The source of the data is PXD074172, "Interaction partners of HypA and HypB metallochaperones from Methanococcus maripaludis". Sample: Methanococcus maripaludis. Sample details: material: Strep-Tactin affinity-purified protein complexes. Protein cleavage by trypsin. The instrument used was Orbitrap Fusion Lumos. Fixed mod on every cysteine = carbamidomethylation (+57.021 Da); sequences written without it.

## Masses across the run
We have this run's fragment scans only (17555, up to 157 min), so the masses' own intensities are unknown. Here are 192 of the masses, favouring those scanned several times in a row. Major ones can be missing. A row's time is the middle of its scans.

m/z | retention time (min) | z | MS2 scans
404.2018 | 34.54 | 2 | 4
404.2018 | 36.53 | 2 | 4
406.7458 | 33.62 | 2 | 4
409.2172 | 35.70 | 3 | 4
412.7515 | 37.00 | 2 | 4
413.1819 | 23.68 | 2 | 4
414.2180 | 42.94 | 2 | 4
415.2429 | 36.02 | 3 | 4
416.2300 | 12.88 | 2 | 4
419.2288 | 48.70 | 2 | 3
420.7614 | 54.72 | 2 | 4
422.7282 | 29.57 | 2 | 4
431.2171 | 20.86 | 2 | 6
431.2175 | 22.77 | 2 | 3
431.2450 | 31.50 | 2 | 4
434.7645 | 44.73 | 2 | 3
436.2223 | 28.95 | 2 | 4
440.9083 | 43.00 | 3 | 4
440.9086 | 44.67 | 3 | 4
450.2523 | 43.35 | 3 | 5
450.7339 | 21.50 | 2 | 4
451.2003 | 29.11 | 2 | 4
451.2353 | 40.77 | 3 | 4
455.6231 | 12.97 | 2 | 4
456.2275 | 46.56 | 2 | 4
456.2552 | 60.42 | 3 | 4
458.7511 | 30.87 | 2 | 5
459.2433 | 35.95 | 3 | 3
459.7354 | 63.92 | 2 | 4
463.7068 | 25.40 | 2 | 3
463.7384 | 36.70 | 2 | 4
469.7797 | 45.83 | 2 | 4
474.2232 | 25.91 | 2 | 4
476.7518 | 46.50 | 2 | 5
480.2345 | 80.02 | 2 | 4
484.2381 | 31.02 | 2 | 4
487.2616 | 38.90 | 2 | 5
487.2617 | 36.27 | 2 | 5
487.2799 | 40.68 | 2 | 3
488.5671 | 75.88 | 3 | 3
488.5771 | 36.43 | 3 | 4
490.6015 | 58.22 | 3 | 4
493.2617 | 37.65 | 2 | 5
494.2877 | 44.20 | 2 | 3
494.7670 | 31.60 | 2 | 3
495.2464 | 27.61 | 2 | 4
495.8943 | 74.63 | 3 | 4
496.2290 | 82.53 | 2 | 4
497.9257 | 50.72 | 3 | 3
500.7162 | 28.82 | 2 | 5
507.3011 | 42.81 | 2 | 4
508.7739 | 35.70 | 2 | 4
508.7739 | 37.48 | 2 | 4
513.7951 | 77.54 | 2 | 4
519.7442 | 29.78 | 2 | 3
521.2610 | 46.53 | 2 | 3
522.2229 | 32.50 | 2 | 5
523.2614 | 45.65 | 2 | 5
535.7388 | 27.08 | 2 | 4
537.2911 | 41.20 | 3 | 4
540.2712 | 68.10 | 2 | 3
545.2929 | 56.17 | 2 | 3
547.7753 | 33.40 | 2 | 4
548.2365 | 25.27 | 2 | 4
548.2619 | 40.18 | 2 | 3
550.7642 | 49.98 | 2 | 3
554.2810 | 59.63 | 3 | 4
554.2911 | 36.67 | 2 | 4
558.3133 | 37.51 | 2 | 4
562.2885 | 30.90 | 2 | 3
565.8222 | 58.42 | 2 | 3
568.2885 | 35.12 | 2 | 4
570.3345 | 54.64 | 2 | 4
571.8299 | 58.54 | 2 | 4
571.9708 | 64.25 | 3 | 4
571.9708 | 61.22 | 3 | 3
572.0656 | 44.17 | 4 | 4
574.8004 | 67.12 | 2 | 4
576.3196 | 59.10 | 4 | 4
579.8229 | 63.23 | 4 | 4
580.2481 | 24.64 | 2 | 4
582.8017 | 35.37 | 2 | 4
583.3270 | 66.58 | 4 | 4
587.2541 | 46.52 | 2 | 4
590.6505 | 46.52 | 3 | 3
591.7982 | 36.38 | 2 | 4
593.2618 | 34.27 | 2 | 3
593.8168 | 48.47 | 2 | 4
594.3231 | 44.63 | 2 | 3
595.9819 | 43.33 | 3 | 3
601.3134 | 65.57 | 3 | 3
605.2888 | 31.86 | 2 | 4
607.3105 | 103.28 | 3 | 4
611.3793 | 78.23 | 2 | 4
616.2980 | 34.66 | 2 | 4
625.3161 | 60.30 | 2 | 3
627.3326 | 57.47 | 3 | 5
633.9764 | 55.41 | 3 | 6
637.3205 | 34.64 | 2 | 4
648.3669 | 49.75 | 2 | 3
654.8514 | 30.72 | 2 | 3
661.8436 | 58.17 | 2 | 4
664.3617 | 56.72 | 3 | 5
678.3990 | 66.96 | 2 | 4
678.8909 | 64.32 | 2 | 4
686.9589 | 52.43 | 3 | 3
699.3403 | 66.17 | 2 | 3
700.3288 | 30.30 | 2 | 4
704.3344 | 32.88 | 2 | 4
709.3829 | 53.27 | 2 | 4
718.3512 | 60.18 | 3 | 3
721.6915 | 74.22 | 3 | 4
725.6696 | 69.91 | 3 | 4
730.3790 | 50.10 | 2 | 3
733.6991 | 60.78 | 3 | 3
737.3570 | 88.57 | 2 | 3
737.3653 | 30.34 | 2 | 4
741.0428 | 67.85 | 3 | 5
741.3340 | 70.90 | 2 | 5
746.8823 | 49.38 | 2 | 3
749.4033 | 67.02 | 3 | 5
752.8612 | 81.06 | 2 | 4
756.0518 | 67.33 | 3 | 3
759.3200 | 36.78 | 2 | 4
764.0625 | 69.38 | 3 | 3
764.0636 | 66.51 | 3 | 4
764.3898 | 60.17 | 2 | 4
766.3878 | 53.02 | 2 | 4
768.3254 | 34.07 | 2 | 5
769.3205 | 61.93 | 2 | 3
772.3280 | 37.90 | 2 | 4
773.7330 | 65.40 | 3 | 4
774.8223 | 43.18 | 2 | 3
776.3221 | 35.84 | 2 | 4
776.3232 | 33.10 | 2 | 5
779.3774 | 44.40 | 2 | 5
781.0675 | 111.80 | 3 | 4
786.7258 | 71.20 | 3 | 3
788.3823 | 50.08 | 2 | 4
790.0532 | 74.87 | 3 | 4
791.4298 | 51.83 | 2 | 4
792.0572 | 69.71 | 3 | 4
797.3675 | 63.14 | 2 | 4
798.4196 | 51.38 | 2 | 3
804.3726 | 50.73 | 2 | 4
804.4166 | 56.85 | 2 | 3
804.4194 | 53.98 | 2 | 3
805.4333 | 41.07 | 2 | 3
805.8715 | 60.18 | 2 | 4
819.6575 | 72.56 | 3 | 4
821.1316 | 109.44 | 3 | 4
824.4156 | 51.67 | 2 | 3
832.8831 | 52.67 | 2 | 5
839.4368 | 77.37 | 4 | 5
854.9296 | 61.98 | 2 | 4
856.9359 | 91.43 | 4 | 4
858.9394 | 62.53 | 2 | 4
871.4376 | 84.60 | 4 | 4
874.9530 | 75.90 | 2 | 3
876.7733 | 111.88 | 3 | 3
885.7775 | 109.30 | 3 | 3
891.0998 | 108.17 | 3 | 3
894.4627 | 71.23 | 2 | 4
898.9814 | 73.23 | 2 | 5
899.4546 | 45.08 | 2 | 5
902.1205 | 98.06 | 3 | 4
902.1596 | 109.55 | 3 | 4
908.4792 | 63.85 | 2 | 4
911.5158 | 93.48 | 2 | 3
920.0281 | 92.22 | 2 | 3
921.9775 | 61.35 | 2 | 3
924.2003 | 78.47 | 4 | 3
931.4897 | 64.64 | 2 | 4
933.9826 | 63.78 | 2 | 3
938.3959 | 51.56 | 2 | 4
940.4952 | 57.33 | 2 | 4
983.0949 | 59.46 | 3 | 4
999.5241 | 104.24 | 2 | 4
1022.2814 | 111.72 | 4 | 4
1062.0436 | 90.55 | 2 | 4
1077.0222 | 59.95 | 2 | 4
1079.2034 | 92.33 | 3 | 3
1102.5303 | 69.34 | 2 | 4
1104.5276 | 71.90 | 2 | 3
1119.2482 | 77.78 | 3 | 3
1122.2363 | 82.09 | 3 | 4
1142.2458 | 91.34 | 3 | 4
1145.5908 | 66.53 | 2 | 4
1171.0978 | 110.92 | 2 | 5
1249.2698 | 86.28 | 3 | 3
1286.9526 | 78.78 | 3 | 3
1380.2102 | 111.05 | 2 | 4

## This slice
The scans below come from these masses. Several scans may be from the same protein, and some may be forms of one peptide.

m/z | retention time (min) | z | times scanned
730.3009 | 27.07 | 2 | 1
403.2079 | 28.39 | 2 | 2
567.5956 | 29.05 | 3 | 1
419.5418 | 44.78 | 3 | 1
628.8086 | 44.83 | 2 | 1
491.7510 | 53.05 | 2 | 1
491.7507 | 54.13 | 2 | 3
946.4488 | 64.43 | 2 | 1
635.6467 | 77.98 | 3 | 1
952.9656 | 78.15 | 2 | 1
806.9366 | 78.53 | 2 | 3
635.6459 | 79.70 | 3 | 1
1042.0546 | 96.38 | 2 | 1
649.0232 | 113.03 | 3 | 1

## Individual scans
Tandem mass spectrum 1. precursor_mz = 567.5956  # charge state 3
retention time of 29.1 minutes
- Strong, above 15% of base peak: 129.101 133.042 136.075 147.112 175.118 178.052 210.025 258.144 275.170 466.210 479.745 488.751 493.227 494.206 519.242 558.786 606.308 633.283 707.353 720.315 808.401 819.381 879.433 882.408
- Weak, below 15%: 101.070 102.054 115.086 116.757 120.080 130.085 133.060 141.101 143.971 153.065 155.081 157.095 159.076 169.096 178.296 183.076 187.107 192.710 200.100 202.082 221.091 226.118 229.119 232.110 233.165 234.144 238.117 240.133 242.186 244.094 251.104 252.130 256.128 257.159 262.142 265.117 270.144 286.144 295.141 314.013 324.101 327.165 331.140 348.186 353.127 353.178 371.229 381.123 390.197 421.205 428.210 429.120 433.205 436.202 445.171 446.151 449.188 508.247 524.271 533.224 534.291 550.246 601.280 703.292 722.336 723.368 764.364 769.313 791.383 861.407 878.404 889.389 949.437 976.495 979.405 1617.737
Fragment matches: 147.112: y1 | 275.170: y2 | 390.197: y3 | 519.242: y4 | 633.283: y5 | 720.315: y6 | 819.381: y7 | 979.405: y8 | 242.186: b2 | 371.229: b3 | 534.291: b4 | 882.408: b7 | 129.101: y1-H2O | 130.085: y1-NH3 | 257.159: y2-H2O | 258.144: y2-NH3 | 703.292: y6-NH3 | 353.178: b6-NH3^2 | 421.205: internal KEY | 446.151: internal SNED | 101.070: imm Q | 102.054: imm E | 133.042: imm C(cam) | 136.075: imm Y
First choice: LKEYSTCVSNEDQK
Posterior probability: 0.99
Close rivals: none found

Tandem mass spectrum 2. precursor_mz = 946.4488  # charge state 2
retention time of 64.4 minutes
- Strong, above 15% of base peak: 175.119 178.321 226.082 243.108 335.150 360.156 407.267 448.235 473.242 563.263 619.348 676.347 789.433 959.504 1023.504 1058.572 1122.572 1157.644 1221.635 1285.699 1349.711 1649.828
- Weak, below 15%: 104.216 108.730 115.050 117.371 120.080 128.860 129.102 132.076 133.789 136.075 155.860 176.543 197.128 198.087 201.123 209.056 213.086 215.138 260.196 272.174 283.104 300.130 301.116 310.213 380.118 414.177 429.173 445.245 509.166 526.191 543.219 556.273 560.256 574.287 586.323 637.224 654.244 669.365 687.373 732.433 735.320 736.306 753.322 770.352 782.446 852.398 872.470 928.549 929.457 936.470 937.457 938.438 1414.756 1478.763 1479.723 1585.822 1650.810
Fragment matches: 175.119: y1 | 335.150: y2 | 448.235: y3 | 563.263: y4 | 676.347: y5 | 789.433: y6 | 936.470: y7 | 1023.504: y8 | 1122.572: y9 | 1221.635: y10 | 1349.711: y11 | 1478.763: y12 | 1649.828: y14 | 243.108: b2 | 300.130: b3 | 414.177: b4 | 543.219: b5 | 770.352: b7 | 872.470: y7-CH4SO | 959.504: y8-CH4SO | 1058.572: y9-CH4SO | 1157.644: y10-CH4SO | 1285.699: y11-CH4SO | 226.082: b2-NH3 | 283.104: b3-NH3 | 526.191: b5-NH3 | 654.244: b6-NH3 | 753.322: b7-NH3 | 852.398: b8-NH3 | 938.438: b9-H2O | 937.457: prec-H2O^2 | 301.116: internal GNE | 429.173: internal QGNE
First choice: NQGNEQVVSM[Oxidation]LIDLCR
Posterior probability: 0.99
Close rivals: none found

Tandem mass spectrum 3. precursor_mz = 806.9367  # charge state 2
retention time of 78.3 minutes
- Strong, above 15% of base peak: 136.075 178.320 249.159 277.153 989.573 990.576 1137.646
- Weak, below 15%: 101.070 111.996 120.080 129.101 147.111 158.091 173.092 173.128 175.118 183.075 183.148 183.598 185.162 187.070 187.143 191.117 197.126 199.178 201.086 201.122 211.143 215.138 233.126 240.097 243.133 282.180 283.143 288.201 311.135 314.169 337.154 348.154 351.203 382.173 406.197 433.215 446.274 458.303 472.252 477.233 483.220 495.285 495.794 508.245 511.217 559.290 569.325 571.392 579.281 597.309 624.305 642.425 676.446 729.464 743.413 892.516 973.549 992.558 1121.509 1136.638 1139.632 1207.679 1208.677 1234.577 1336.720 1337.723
Fragment matches: 175.118: y1 | 288.201: y2 | 458.303: y4 | 571.392: y5 | 642.425: y6 | 729.464: y7 | 892.516: y8 | 989.573: y9 | 495.285: y9^2 | 1136.638: y10 | 1207.679: y11 | 1336.720: y12 | 277.153: b2 | 406.197: b3 | 477.233: b4 | 624.305: b5 | 158.091: y1-NH3 | 249.159: a2 | 173.092: internal EA-CO | 183.075: internal EA-H2O | 201.086: internal EA | 215.138: internal LE-CO | 243.133: internal LE | 314.169: internal LEA | 348.154: internal EAF | 120.080: imm F | 136.075: imm Y
First choice: YLEAFPYSALGIIR
Posterior probability: 0.99
Close rivals: none found

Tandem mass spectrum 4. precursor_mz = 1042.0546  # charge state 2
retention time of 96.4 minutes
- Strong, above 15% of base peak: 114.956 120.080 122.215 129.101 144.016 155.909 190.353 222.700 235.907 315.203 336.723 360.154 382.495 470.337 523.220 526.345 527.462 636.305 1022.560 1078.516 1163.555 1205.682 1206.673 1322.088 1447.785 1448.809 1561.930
Fragment matches: 470.337: y4 | 1205.682: y11 | 360.154: b3 | 523.220: b4 | 636.305: b5 | 120.080: imm F
First choice: DPFYILEALDGHLEPILK
Posterior probability: 0.90
Close rivals: none found

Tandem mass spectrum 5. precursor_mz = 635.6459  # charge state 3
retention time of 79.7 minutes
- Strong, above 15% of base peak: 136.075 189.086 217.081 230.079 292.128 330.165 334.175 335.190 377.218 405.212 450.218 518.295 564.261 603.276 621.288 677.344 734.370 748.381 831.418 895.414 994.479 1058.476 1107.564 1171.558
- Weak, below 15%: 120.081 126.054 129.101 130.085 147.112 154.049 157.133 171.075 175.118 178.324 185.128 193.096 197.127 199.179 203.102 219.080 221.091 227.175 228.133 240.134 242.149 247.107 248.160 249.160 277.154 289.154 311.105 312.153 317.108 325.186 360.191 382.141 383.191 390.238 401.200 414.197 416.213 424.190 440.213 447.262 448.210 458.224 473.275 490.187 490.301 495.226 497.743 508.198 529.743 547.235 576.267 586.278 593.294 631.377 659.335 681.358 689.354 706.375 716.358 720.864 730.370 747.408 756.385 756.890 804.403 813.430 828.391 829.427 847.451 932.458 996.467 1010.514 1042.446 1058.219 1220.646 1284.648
Fragment matches: 147.112: y1 | 248.160: y2 | 335.190: y3 | 450.218: y4 | 564.261: y5 | 677.344: y6 | 748.381: y7 | 895.414: y8 | 448.210: y8^2 | 1058.476: y9 | 529.743: y9^2 | 1171.558: y10 | 586.278: y10^2 | 1284.648: y11 | 217.081: b2 | 330.165: b3 | 401.200: b4 | 458.224: b5 | 621.288: b6 | 734.370: b7 | 847.451: b8 | 1010.514: b9 | 129.101: y1-H2O | 130.085: y1-NH3 | 547.235: y5-NH3 | 659.335: y6-H2O | 730.370: y7-H2O | 831.418: y8-CH4SO | 416.213: y8-CH4SO^2 | 994.479: y9-CH4SO | 497.743: y9-CH4SO^2 | 1107.564: y10-CH4SO | 1220.646: y11-CH4SO | 312.153: b3-H2O | 383.191: b4-H2O | 440.213: b5-H2O | 603.276: b6-H2O | 716.358: b7-H2O | 189.086: a2 | 593.294: a6 | 706.375: a7 | 157.133: internal IA-CO | 185.128: internal IA | 193.096: internal GY-CO | 199.179: internal LL-CO | 219.080: internal M[Oxidation]A | 221.091: internal GY | 227.175: internal LL | 228.133: internal LN | 242.149: internal IAG | 249.160: internal YL-CO | 277.154: internal YL | 292.128: internal AGY | 311.105: internal YM[Oxidation] | 317.108: internal NDS | 334.175: internal GYL | 382.141: internal YM[Oxidation]A | 390.238: internal YLL | 405.212: internal IAGY | 414.197: internal ALND | 424.190: internal LYM[Oxidation] | 447.262: internal GYLL | 495.226: internal LYM[Oxidation]A | 136.075: imm Y
First choice: SEIAGYLLYM[Oxidation]ALNDSTK
Posterior probability: 0.99
Close rivals: none found

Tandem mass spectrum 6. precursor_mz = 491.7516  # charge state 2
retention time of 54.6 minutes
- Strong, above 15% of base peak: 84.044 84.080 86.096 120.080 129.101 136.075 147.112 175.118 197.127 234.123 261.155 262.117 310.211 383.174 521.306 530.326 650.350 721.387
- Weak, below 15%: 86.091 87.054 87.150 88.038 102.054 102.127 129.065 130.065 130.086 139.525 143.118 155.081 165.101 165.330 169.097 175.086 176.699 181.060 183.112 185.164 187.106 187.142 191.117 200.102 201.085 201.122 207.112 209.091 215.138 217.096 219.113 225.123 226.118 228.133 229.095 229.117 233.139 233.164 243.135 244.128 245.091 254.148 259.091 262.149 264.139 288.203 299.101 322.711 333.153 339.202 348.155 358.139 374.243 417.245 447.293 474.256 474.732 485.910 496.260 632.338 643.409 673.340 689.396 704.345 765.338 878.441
Fragment matches: 147.112: y1 | 261.155: y2 | 374.243: y3 | 521.306: y4 | 650.350: y5 | 721.387: y6 | 262.117: b2 | 333.153: b3 | 129.101: y1-H2O | 130.086: y1-NH3 | 244.128: y2-NH3 | 632.338: y5-H2O | 245.091: b2-NH3 | 704.345: b6-H2O | 87.054: a1 | 234.123: a2 | 191.117: internal FA-CO | 201.085: internal AE | 219.113: internal FA | 228.133: internal LN | 348.155: internal FAE | 84.044: imm E-H2O | 84.080: imm K-NH3 | 86.096: imm L/I | 102.054: imm E | 120.080: imm F
First choice: NFAEFLNK
Posterior probability: 0.99
Close rivals: none found

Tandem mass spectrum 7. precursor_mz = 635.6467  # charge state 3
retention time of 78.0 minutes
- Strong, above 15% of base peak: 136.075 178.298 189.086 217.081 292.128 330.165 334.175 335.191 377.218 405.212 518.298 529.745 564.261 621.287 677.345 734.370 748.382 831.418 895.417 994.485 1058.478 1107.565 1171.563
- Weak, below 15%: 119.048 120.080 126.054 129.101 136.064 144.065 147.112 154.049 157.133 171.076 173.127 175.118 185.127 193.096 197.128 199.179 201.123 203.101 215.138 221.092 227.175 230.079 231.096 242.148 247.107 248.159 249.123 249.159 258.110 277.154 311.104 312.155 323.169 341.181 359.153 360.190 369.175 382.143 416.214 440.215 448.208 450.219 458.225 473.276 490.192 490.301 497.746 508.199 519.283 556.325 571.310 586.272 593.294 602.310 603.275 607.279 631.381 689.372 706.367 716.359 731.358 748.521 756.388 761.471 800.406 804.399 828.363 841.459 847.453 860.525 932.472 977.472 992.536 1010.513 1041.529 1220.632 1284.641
The same precursor as scan 5, but 2 min earlier. The peaks in common include scan 5's y6, y7, y8, y8^2, y9, y9^2, y10 and y11.
Fragment matches: 147.112: y1 | 248.159: y2 | 335.191: y3 | 450.219: y4 | 564.261: y5 | 677.345: y6 | 748.382: y7 | 895.417: y8 | 448.208: y8^2 | 1058.478: y9 | 529.745: y9^2 | 1171.563: y10 | 1284.641: y11 | 217.081: b2 | 330.165: b3 | 458.225: b5 | 621.287: b6 | 734.370: b7 | 847.453: b8 | 1010.513: b9 | 129.101: y1-H2O | 731.358: y7-NH3 | 831.418: y8-CH4SO | 416.214: y8-CH4SO^2 | 994.485: y9-CH4SO | 497.746: y9-CH4SO^2 | 1107.565: y10-CH4SO | 312.155: b3-H2O | 440.215: b5-H2O | 603.275: b6-H2O | 716.359: b7-H2O | 189.086: a2 | 593.294: a6 | 157.133: internal IA-CO | 185.127: internal IA | 193.096: internal GY-CO | 199.179: internal LL-CO | 221.092: internal GY | 227.175: internal LL | 242.148: internal IAG | 249.159: internal YL-CO | 277.154: internal YL | 292.128: internal AGY | 311.104: internal YM[Oxidation] | 334.175: internal GYL | 382.143: internal YM[Oxidation]A | 405.212: internal IAGY | 136.075: imm Y
First choice: SEIAGYLLYM[Oxidation]ALNDSTK
Posterior probability: 0.99
Close rivals: none found

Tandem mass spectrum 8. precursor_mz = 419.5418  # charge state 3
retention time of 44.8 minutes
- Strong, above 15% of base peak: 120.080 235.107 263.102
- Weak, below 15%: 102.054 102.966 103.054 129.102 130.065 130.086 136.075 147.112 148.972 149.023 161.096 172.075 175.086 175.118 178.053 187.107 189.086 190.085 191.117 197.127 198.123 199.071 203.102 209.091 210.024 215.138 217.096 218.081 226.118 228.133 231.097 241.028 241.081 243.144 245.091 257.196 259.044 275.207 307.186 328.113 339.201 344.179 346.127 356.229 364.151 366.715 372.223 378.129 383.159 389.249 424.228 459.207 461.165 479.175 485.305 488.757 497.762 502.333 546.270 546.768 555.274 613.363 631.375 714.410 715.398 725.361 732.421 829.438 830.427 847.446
Fragment matches: 147.112: y1 | 275.207: y2 | 389.249: y3 | 502.333: y4 | 631.375: y5 | 732.421: y6 | 366.715: y6^2 | 847.446: y7 | 424.228: y7^2 | 497.762: y8^2 | 555.274: y9^2 | 263.102: b2 | 129.102: y1-H2O | 130.086: y1-NH3 | 257.196: y2-H2O | 372.223: y3-NH3 | 485.305: y4-NH3 | 613.363: y5-H2O | 307.186: y5-H2O^2 | 714.410: y6-H2O | 715.398: y6-NH3 | 829.438: y7-H2O | 830.427: y7-NH3 | 488.757: y8-H2O^2 | 546.270: y9-H2O^2 | 245.091: b2-H2O | 235.107: a2 | 203.102: internal TE-CO | 228.133: internal IN | 231.097: internal TE | 243.144: internal NK | 344.179: internal TEI | 356.229: internal INK | 364.151: internal FDT | 378.129: internal DFD | 459.207: internal DTEI | 479.175: internal DFDT | 102.054: imm E | 120.080: imm F | 546.768: y9-H2O^2+i
First choice: FDFDTEINKK
Posterior probability: 0.99
Close rivals: none found

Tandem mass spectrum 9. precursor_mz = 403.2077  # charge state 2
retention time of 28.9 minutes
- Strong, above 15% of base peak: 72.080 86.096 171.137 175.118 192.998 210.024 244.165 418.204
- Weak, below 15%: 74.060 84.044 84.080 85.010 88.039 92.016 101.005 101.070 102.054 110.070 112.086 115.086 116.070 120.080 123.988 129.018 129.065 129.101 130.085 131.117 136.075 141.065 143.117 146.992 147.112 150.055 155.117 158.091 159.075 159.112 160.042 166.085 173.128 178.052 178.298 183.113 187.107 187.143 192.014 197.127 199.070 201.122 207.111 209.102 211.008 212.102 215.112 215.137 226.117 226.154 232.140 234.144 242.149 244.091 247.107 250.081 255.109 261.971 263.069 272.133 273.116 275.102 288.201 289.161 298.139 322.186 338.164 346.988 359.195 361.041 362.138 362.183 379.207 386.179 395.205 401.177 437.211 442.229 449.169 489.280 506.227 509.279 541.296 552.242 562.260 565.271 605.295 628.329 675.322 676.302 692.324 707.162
Fragment matches: 147.112: y1 | 244.165: y2 | 359.195: y3 | 506.227: y4 | 605.295: y5 | 692.324: y6 | 201.122: b2 | 562.260: b5 | 129.101: y1-H2O | 130.085: y1-NH3 | 226.154: y2-H2O | 442.229: y4-CH4SO | 541.296: y5-CH4SO | 628.329: y6-CH4SO | 183.113: b2-H2O | 173.128: a2 | 362.138: internal VM[Oxidation]D | 449.169: internal SVM[Oxidation]D | 72.080: imm V | 84.080: imm K-NH3 | 86.096: imm L/I | 88.039: imm D
First choice: ISVM[Oxidation]DPK
Posterior probability: 0.99
Close rivals: none found

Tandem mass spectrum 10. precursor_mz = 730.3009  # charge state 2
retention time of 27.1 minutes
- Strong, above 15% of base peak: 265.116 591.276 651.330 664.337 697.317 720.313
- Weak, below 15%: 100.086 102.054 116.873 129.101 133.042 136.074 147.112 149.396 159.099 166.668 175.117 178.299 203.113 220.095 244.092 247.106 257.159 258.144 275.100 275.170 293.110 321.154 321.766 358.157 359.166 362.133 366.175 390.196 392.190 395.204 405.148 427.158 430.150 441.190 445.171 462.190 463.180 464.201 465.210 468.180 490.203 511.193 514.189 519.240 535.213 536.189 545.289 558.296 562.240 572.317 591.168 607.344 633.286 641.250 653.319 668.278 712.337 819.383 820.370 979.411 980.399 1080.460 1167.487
Relative to scan 1, the neutral mass is about 241.18 Da lighter. Recurring here: that scan's y1, y2, y3, y4, y5, y6, y7 and y8. Shifted by that mass: that scan's b4 to 293.110 (b2 here).
Fragment matches: 147.112: y1 | 275.170: y2 | 390.196: y3 | 519.240: y4 | 633.286: y5 | 720.313: y6 | 819.383: y7 | 979.411: y8 | 490.203: y8^2 | 1080.460: y9 | 1167.487: y10 | 293.110: b2 | 129.101: y1-H2O | 257.159: y2-H2O | 258.144: y2-NH3 | 275.100: b2-H2O | 362.133: b3-H2O | 463.180: b4-H2O | 102.054: a1 | 265.116: a2 | 133.042: imm C(cam) | 136.074: imm Y
First choice: EYSTCVSNEDQK
Posterior probability: 0.99
Close rivals: none found

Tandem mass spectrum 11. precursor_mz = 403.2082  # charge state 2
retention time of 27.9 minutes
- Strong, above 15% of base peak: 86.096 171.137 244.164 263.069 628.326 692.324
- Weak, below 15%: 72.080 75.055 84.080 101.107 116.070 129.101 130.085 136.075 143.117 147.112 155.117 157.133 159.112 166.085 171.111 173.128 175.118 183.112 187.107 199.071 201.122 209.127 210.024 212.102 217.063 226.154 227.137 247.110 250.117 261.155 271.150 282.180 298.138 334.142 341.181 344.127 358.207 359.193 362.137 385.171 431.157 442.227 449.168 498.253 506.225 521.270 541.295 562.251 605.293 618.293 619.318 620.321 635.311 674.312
Same precursor as scan 9. The peaks in common include scan 9's b2, b5, y1, y2, y3, y4, y5 and y6.
Fragment matches: 147.112: y1 | 244.164: y2 | 359.193: y3 | 506.225: y4 | 605.293: y5 | 692.324: y6 | 201.122: b2 | 562.251: b5 | 129.101: y1-H2O | 130.085: y1-NH3 | 226.154: y2-H2O | 227.137: y2-NH3 | 341.181: y3-H2O | 442.227: y4-CH4SO | 541.295: y5-CH4SO | 628.326: y6-CH4SO | 674.312: y6-H2O | 183.112: b2-H2O | 282.180: b3-H2O | 498.253: b5-CH4SO | 173.128: a2 | 159.112: internal SV-CO | 187.107: internal SV | 247.110: internal VM[Oxidation] | 263.069: internal M[Oxidation]D | 334.142: internal SVM[Oxidation] | 362.137: internal VM[Oxidation]D | 449.168: internal SVM[Oxidation]D | 72.080: imm V | 84.080: imm K-NH3 | 86.096: imm L/I | 101.107: imm K
First choice: ISVM[Oxidation]DPK
Posterior probability: 0.99
Close rivals: none found

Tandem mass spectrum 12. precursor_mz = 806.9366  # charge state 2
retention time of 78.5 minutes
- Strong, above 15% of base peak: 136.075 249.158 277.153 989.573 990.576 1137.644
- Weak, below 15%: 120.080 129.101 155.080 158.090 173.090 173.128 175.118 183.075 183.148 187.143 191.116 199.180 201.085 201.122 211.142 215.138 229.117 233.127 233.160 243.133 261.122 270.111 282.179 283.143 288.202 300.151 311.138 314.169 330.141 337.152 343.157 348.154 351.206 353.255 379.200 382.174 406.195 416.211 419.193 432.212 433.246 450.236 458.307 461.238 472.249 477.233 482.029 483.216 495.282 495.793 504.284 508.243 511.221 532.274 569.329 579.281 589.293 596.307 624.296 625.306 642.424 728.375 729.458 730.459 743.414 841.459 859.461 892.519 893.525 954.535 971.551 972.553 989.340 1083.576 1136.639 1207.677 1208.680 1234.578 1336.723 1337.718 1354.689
The same precursor as scan 3 and at about the same time. Recurring here: that scan's y4, y6, y7, y8, y9, y10, y11 and y12.
Fragment matches: 175.118: y1 | 288.202: y2 | 458.307: y4 | 642.424: y6 | 729.458: y7 | 892.519: y8 | 989.573: y9 | 1136.639: y10 | 1207.677: y11 | 1336.723: y12 | 277.153: b2 | 406.195: b3 | 477.233: b4 | 624.296: b5 | 158.090: y1-NH3 | 972.553: y9-NH3 | 249.158: a2 | 596.307: a5 | 173.090: internal EA-CO | 183.075: internal EA-H2O | 201.085: internal EA | 215.138: internal LE-CO | 233.127: internal PY-CO | 243.133: internal LE | 261.122: internal PY | 314.169: internal LEA | 330.141: internal EAF-H2O | 348.154: internal EAF | 419.193: internal PYSA | 461.238: internal LEAF | 532.274: internal PYSAL | 589.293: internal PYSALG | 120.080: imm F | 136.075: imm Y
First choice: YLEAFPYSALGIIR
Posterior probability: 0.99
Close rivals: none found

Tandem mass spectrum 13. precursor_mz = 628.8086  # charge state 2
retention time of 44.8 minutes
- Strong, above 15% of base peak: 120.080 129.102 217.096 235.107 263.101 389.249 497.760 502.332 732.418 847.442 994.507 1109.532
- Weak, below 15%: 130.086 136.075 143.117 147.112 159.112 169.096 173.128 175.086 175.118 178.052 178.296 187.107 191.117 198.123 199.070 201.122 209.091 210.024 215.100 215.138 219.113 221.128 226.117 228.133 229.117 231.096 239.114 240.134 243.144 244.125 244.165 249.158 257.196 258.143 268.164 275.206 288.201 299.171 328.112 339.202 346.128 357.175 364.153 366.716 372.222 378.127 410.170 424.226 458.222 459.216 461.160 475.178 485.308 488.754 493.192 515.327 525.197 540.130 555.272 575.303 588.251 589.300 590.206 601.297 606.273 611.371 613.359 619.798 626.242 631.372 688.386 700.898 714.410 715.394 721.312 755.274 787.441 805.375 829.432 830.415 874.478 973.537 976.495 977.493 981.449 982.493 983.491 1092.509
The same neutral mass as scan 8, at another charge and at about the same time. The peaks in common include that scan's y4, y5, y6, y6^2, y7, y7^2, y8^2 and y9^2.
Fragment matches: 147.112: y1 | 275.206: y2 | 389.249: y3 | 502.332: y4 | 631.372: y5 | 732.418: y6 | 366.716: y6^2 | 847.442: y7 | 424.226: y7^2 | 994.507: y8 | 497.760: y8^2 | 1109.532: y9 | 555.272: y9^2 | 263.101: b2 | 410.170: b3 | 525.197: b4 | 626.242: b5 | 755.274: b6 | 129.102: y1-H2O | 130.086: y1-NH3 | 257.196: y2-H2O | 372.222: y3-NH3 | 485.308: y4-NH3 | 613.359: y5-H2O | 714.410: y6-H2O | 715.394: y6-NH3 | 829.432: y7-H2O | 830.415: y7-NH3 | 976.495: y8-H2O | 977.493: y8-NH3 | 488.754: y8-H2O^2 | 1092.509: b9-H2O | 235.107: a2 | 619.798: prec-H2O^2 | 228.133: internal IN | 231.096: internal TE | 243.144: internal NK | 357.175: internal EIN | 378.127: internal DFD | 458.222: internal TEIN | 493.192: internal FDTE | 120.080: imm F
First choice: FDFDTEINKK
Posterior probability: 0.99
Close rivals: none found

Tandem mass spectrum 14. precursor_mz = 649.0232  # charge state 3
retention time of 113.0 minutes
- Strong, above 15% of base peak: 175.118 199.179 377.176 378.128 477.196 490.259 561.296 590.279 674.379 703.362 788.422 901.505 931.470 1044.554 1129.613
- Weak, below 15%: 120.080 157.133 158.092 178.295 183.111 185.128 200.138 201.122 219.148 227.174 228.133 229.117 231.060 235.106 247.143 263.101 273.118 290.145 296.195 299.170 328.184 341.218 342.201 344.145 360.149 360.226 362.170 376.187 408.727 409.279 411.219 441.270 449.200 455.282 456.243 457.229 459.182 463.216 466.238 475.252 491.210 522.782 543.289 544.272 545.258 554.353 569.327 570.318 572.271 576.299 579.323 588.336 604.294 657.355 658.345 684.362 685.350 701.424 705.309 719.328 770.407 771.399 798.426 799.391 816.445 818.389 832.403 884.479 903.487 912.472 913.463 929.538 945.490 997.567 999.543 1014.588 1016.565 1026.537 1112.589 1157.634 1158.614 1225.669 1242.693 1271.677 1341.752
Fragment matches: 175.118: y1 | 290.145: y2 | 377.176: y3 | 490.259: y4 | 561.296: y5 | 674.379: y6 | 788.422: y7 | 901.505: y8 | 1014.588: y9 | 1129.613: y10 | 1242.693: y11 | 227.174: b2 | 342.201: b3 | 457.229: b4 | 604.294: b5 | 703.362: b6 | 816.445: b7 | 931.470: b8 | 1044.554: b9 | 1157.634: b10 | 1271.677: b11 | 158.092: y1-NH3 | 273.118: y2-NH3 | 360.149: y3-NH3 | 543.289: y5-H2O | 544.272: y5-NH3 | 657.355: y6-NH3 | 770.407: y7-H2O | 771.399: y7-NH3 | 884.479: y8-NH3 | 997.567: y9-NH3 | 1112.589: y10-NH3 | 1225.669: y11-NH3 | 685.350: b6-H2O | 913.463: b8-H2O | 1026.537: b9-H2O | 199.179: a2 | 576.299: a5 | 1016.565: a9 | 157.133: internal IA-CO | 183.111: internal LS-H2O | 185.128: internal IA | 200.138: internal IN-CO | 201.122: internal LS | 219.148: internal FV-CO | 228.133: internal IN | 229.117: internal ID | 231.060: internal DD | 235.106: internal DF-CO | 247.143: internal FV | 263.101: internal DF | 299.170: internal NIA | 328.184: internal VID | 341.218: internal LIN | 344.145: internal IDD | 360.226: internal FVI | 362.170: internal DFV | 378.128: internal DDF | 441.270: internal VIDL | 455.282: internal IDLI | 456.243: internal DLIN | 475.252: internal DFVI | 477.196: internal DDFV | 491.210: internal IDDF | 120.080: imm F
First choice: IIDDFVIDLINIALSDR
Posterior probability: 0.99
Close rivals: none found

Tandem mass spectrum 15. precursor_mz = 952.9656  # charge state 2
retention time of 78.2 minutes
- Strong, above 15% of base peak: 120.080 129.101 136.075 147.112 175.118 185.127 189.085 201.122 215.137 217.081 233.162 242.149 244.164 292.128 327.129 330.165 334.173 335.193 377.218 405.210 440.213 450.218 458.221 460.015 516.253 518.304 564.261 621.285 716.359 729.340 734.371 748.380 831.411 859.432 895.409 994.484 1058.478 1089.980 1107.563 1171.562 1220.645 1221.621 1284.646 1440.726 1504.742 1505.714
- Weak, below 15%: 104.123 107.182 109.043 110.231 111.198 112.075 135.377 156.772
The same neutral mass as scan 5, at another charge, but 2 min earlier. Recurring here: scan 5's y3, y4, y5, y7, y8, y9, y10 and y11.
Fragment matches: 147.112: y1 | 335.193: y3 | 450.218: y4 | 564.261: y5 | 748.380: y7 | 895.409: y8 | 1058.478: y9 | 1171.562: y10 | 1284.646: y11 | 1504.742: y13 | 217.081: b2 | 330.165: b3 | 458.221: b5 | 621.285: b6 | 734.371: b7 | 129.101: y1-H2O | 994.484: y9-CH4SO | 1107.563: y10-CH4SO | 1220.645: y11-CH4SO | 1440.726: y13-CH4SO | 440.213: b5-H2O | 716.359: b7-H2O | 189.085: a2 | 185.127: internal IA | 242.149: internal IAG | 292.128: internal AGY | 334.173: internal GYL | 405.210: internal IAGY | 136.075: imm Y
First choice: SEIAGYLLYM[Oxidation]ALNDSTK
Posterior probability: 0.99
Close rivals: none found

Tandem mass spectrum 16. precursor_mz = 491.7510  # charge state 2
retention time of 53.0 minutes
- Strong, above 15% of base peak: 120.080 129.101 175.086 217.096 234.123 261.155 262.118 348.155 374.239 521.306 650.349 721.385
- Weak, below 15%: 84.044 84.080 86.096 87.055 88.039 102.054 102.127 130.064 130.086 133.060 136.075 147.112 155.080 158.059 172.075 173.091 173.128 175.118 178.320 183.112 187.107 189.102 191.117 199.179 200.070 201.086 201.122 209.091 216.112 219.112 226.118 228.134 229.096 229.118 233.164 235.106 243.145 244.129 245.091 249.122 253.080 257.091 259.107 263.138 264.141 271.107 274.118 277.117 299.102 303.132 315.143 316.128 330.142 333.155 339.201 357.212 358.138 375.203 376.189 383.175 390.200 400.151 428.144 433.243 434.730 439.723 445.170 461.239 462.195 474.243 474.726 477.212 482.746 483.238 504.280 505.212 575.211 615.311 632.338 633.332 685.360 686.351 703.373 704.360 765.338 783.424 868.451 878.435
The same precursor as scan 6, but 2 min earlier. Shared peaks include scan 6's b2, b3, y1, y2, y3, y4, y5 and y6.
Fragment matches: 147.112: y1 | 261.155: y2 | 374.239: y3 | 521.306: y4 | 650.349: y5 | 721.385: y6 | 868.451: y7 | 434.730: y7^2 | 262.118: b2 | 333.155: b3 | 462.195: b4 | 129.101: y1-H2O | 130.086: y1-NH3 | 243.145: y2-H2O | 244.129: y2-NH3 | 357.212: y3-NH3 | 504.280: y4-NH3 | 632.338: y5-H2O | 703.373: y6-H2O | 704.360: y6-NH3 | 245.091: b2-NH3 | 315.143: b3-H2O | 316.128: b3-NH3 | 445.170: b4-NH3 | 87.055: a1 | 234.123: a2 | 482.746: prec-H2O^2 | 483.238: prec-NH3^2 | 173.091: internal AE-CO | 191.117: internal FA-CO | 201.086: internal AE | 219.112: internal FA | 228.134: internal LN | 249.122: internal EF-CO | 259.107: internal EF-H2O | 277.117: internal EF | 330.142: internal FAE-H2O | 348.155: internal FAE | 375.203: internal FLN | 390.200: internal EFL | 461.239: internal AEFL | 84.044: imm E-H2O | 84.080: imm K-NH3 | 86.096: imm L/I | 102.054: imm E | 120.080: imm F
First choice: NFAEFLNK
Posterior probability: 0.99
Close rivals: none found

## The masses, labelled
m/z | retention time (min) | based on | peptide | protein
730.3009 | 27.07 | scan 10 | EYSTCVSNEDQK | HEAT repeat protein (Q6LYF8)
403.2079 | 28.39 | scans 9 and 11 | ISVM[Oxidation]DPK | HEAT repeat protein (Q6LYF8)
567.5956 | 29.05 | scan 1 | LKEYSTCVSNEDQK | HEAT repeat protein (Q6LYF8)
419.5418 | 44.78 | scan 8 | FDFDTEINKK | HEAT repeat protein (Q6LYF8)
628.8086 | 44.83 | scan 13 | FDFDTEINKK | HEAT repeat protein (Q6LYF8)
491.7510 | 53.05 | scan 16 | NFAEFLNK | HEAT repeat protein (Q6LYF8)
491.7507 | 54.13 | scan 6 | NFAEFLNK | HEAT repeat protein (Q6LYF8)
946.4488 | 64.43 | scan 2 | NQGNEQVVSM[Oxidation]LIDLCR | HEAT repeat protein (Q6LYF8)
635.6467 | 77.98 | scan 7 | SEIAGYLLYM[Oxidation]ALNDSTK | HEAT repeat protein (Q6LYF8)
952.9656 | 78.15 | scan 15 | SEIAGYLLYM[Oxidation]ALNDSTK | HEAT repeat protein (Q6LYF8)
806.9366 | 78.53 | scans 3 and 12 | YLEAFPYSALGIIR | HEAT repeat protein (Q6LYF8)
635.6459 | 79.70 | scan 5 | SEIAGYLLYM[Oxidation]ALNDSTK | HEAT repeat protein (Q6LYF8)
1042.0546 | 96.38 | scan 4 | DPFYILEALDGHLEPILK | HEAT repeat protein (Q6LYF8)
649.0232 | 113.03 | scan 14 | IIDDFVIDLINIALSDR | HEAT repeat protein (Q6LYF8)

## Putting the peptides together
- Scans 1, 2, 3, 4, 5, 6, 7, 8, 9, 10, 11, 12, 13, 14, 15 and 16: 10 peptides of HEAT repeat protein (MMP1033, Q6LYF8). These scans cover residues 463-480, 498-505, 514-530, 542-551, 561-574, 580-595, 624-637 and 665-688 of its 976 residues.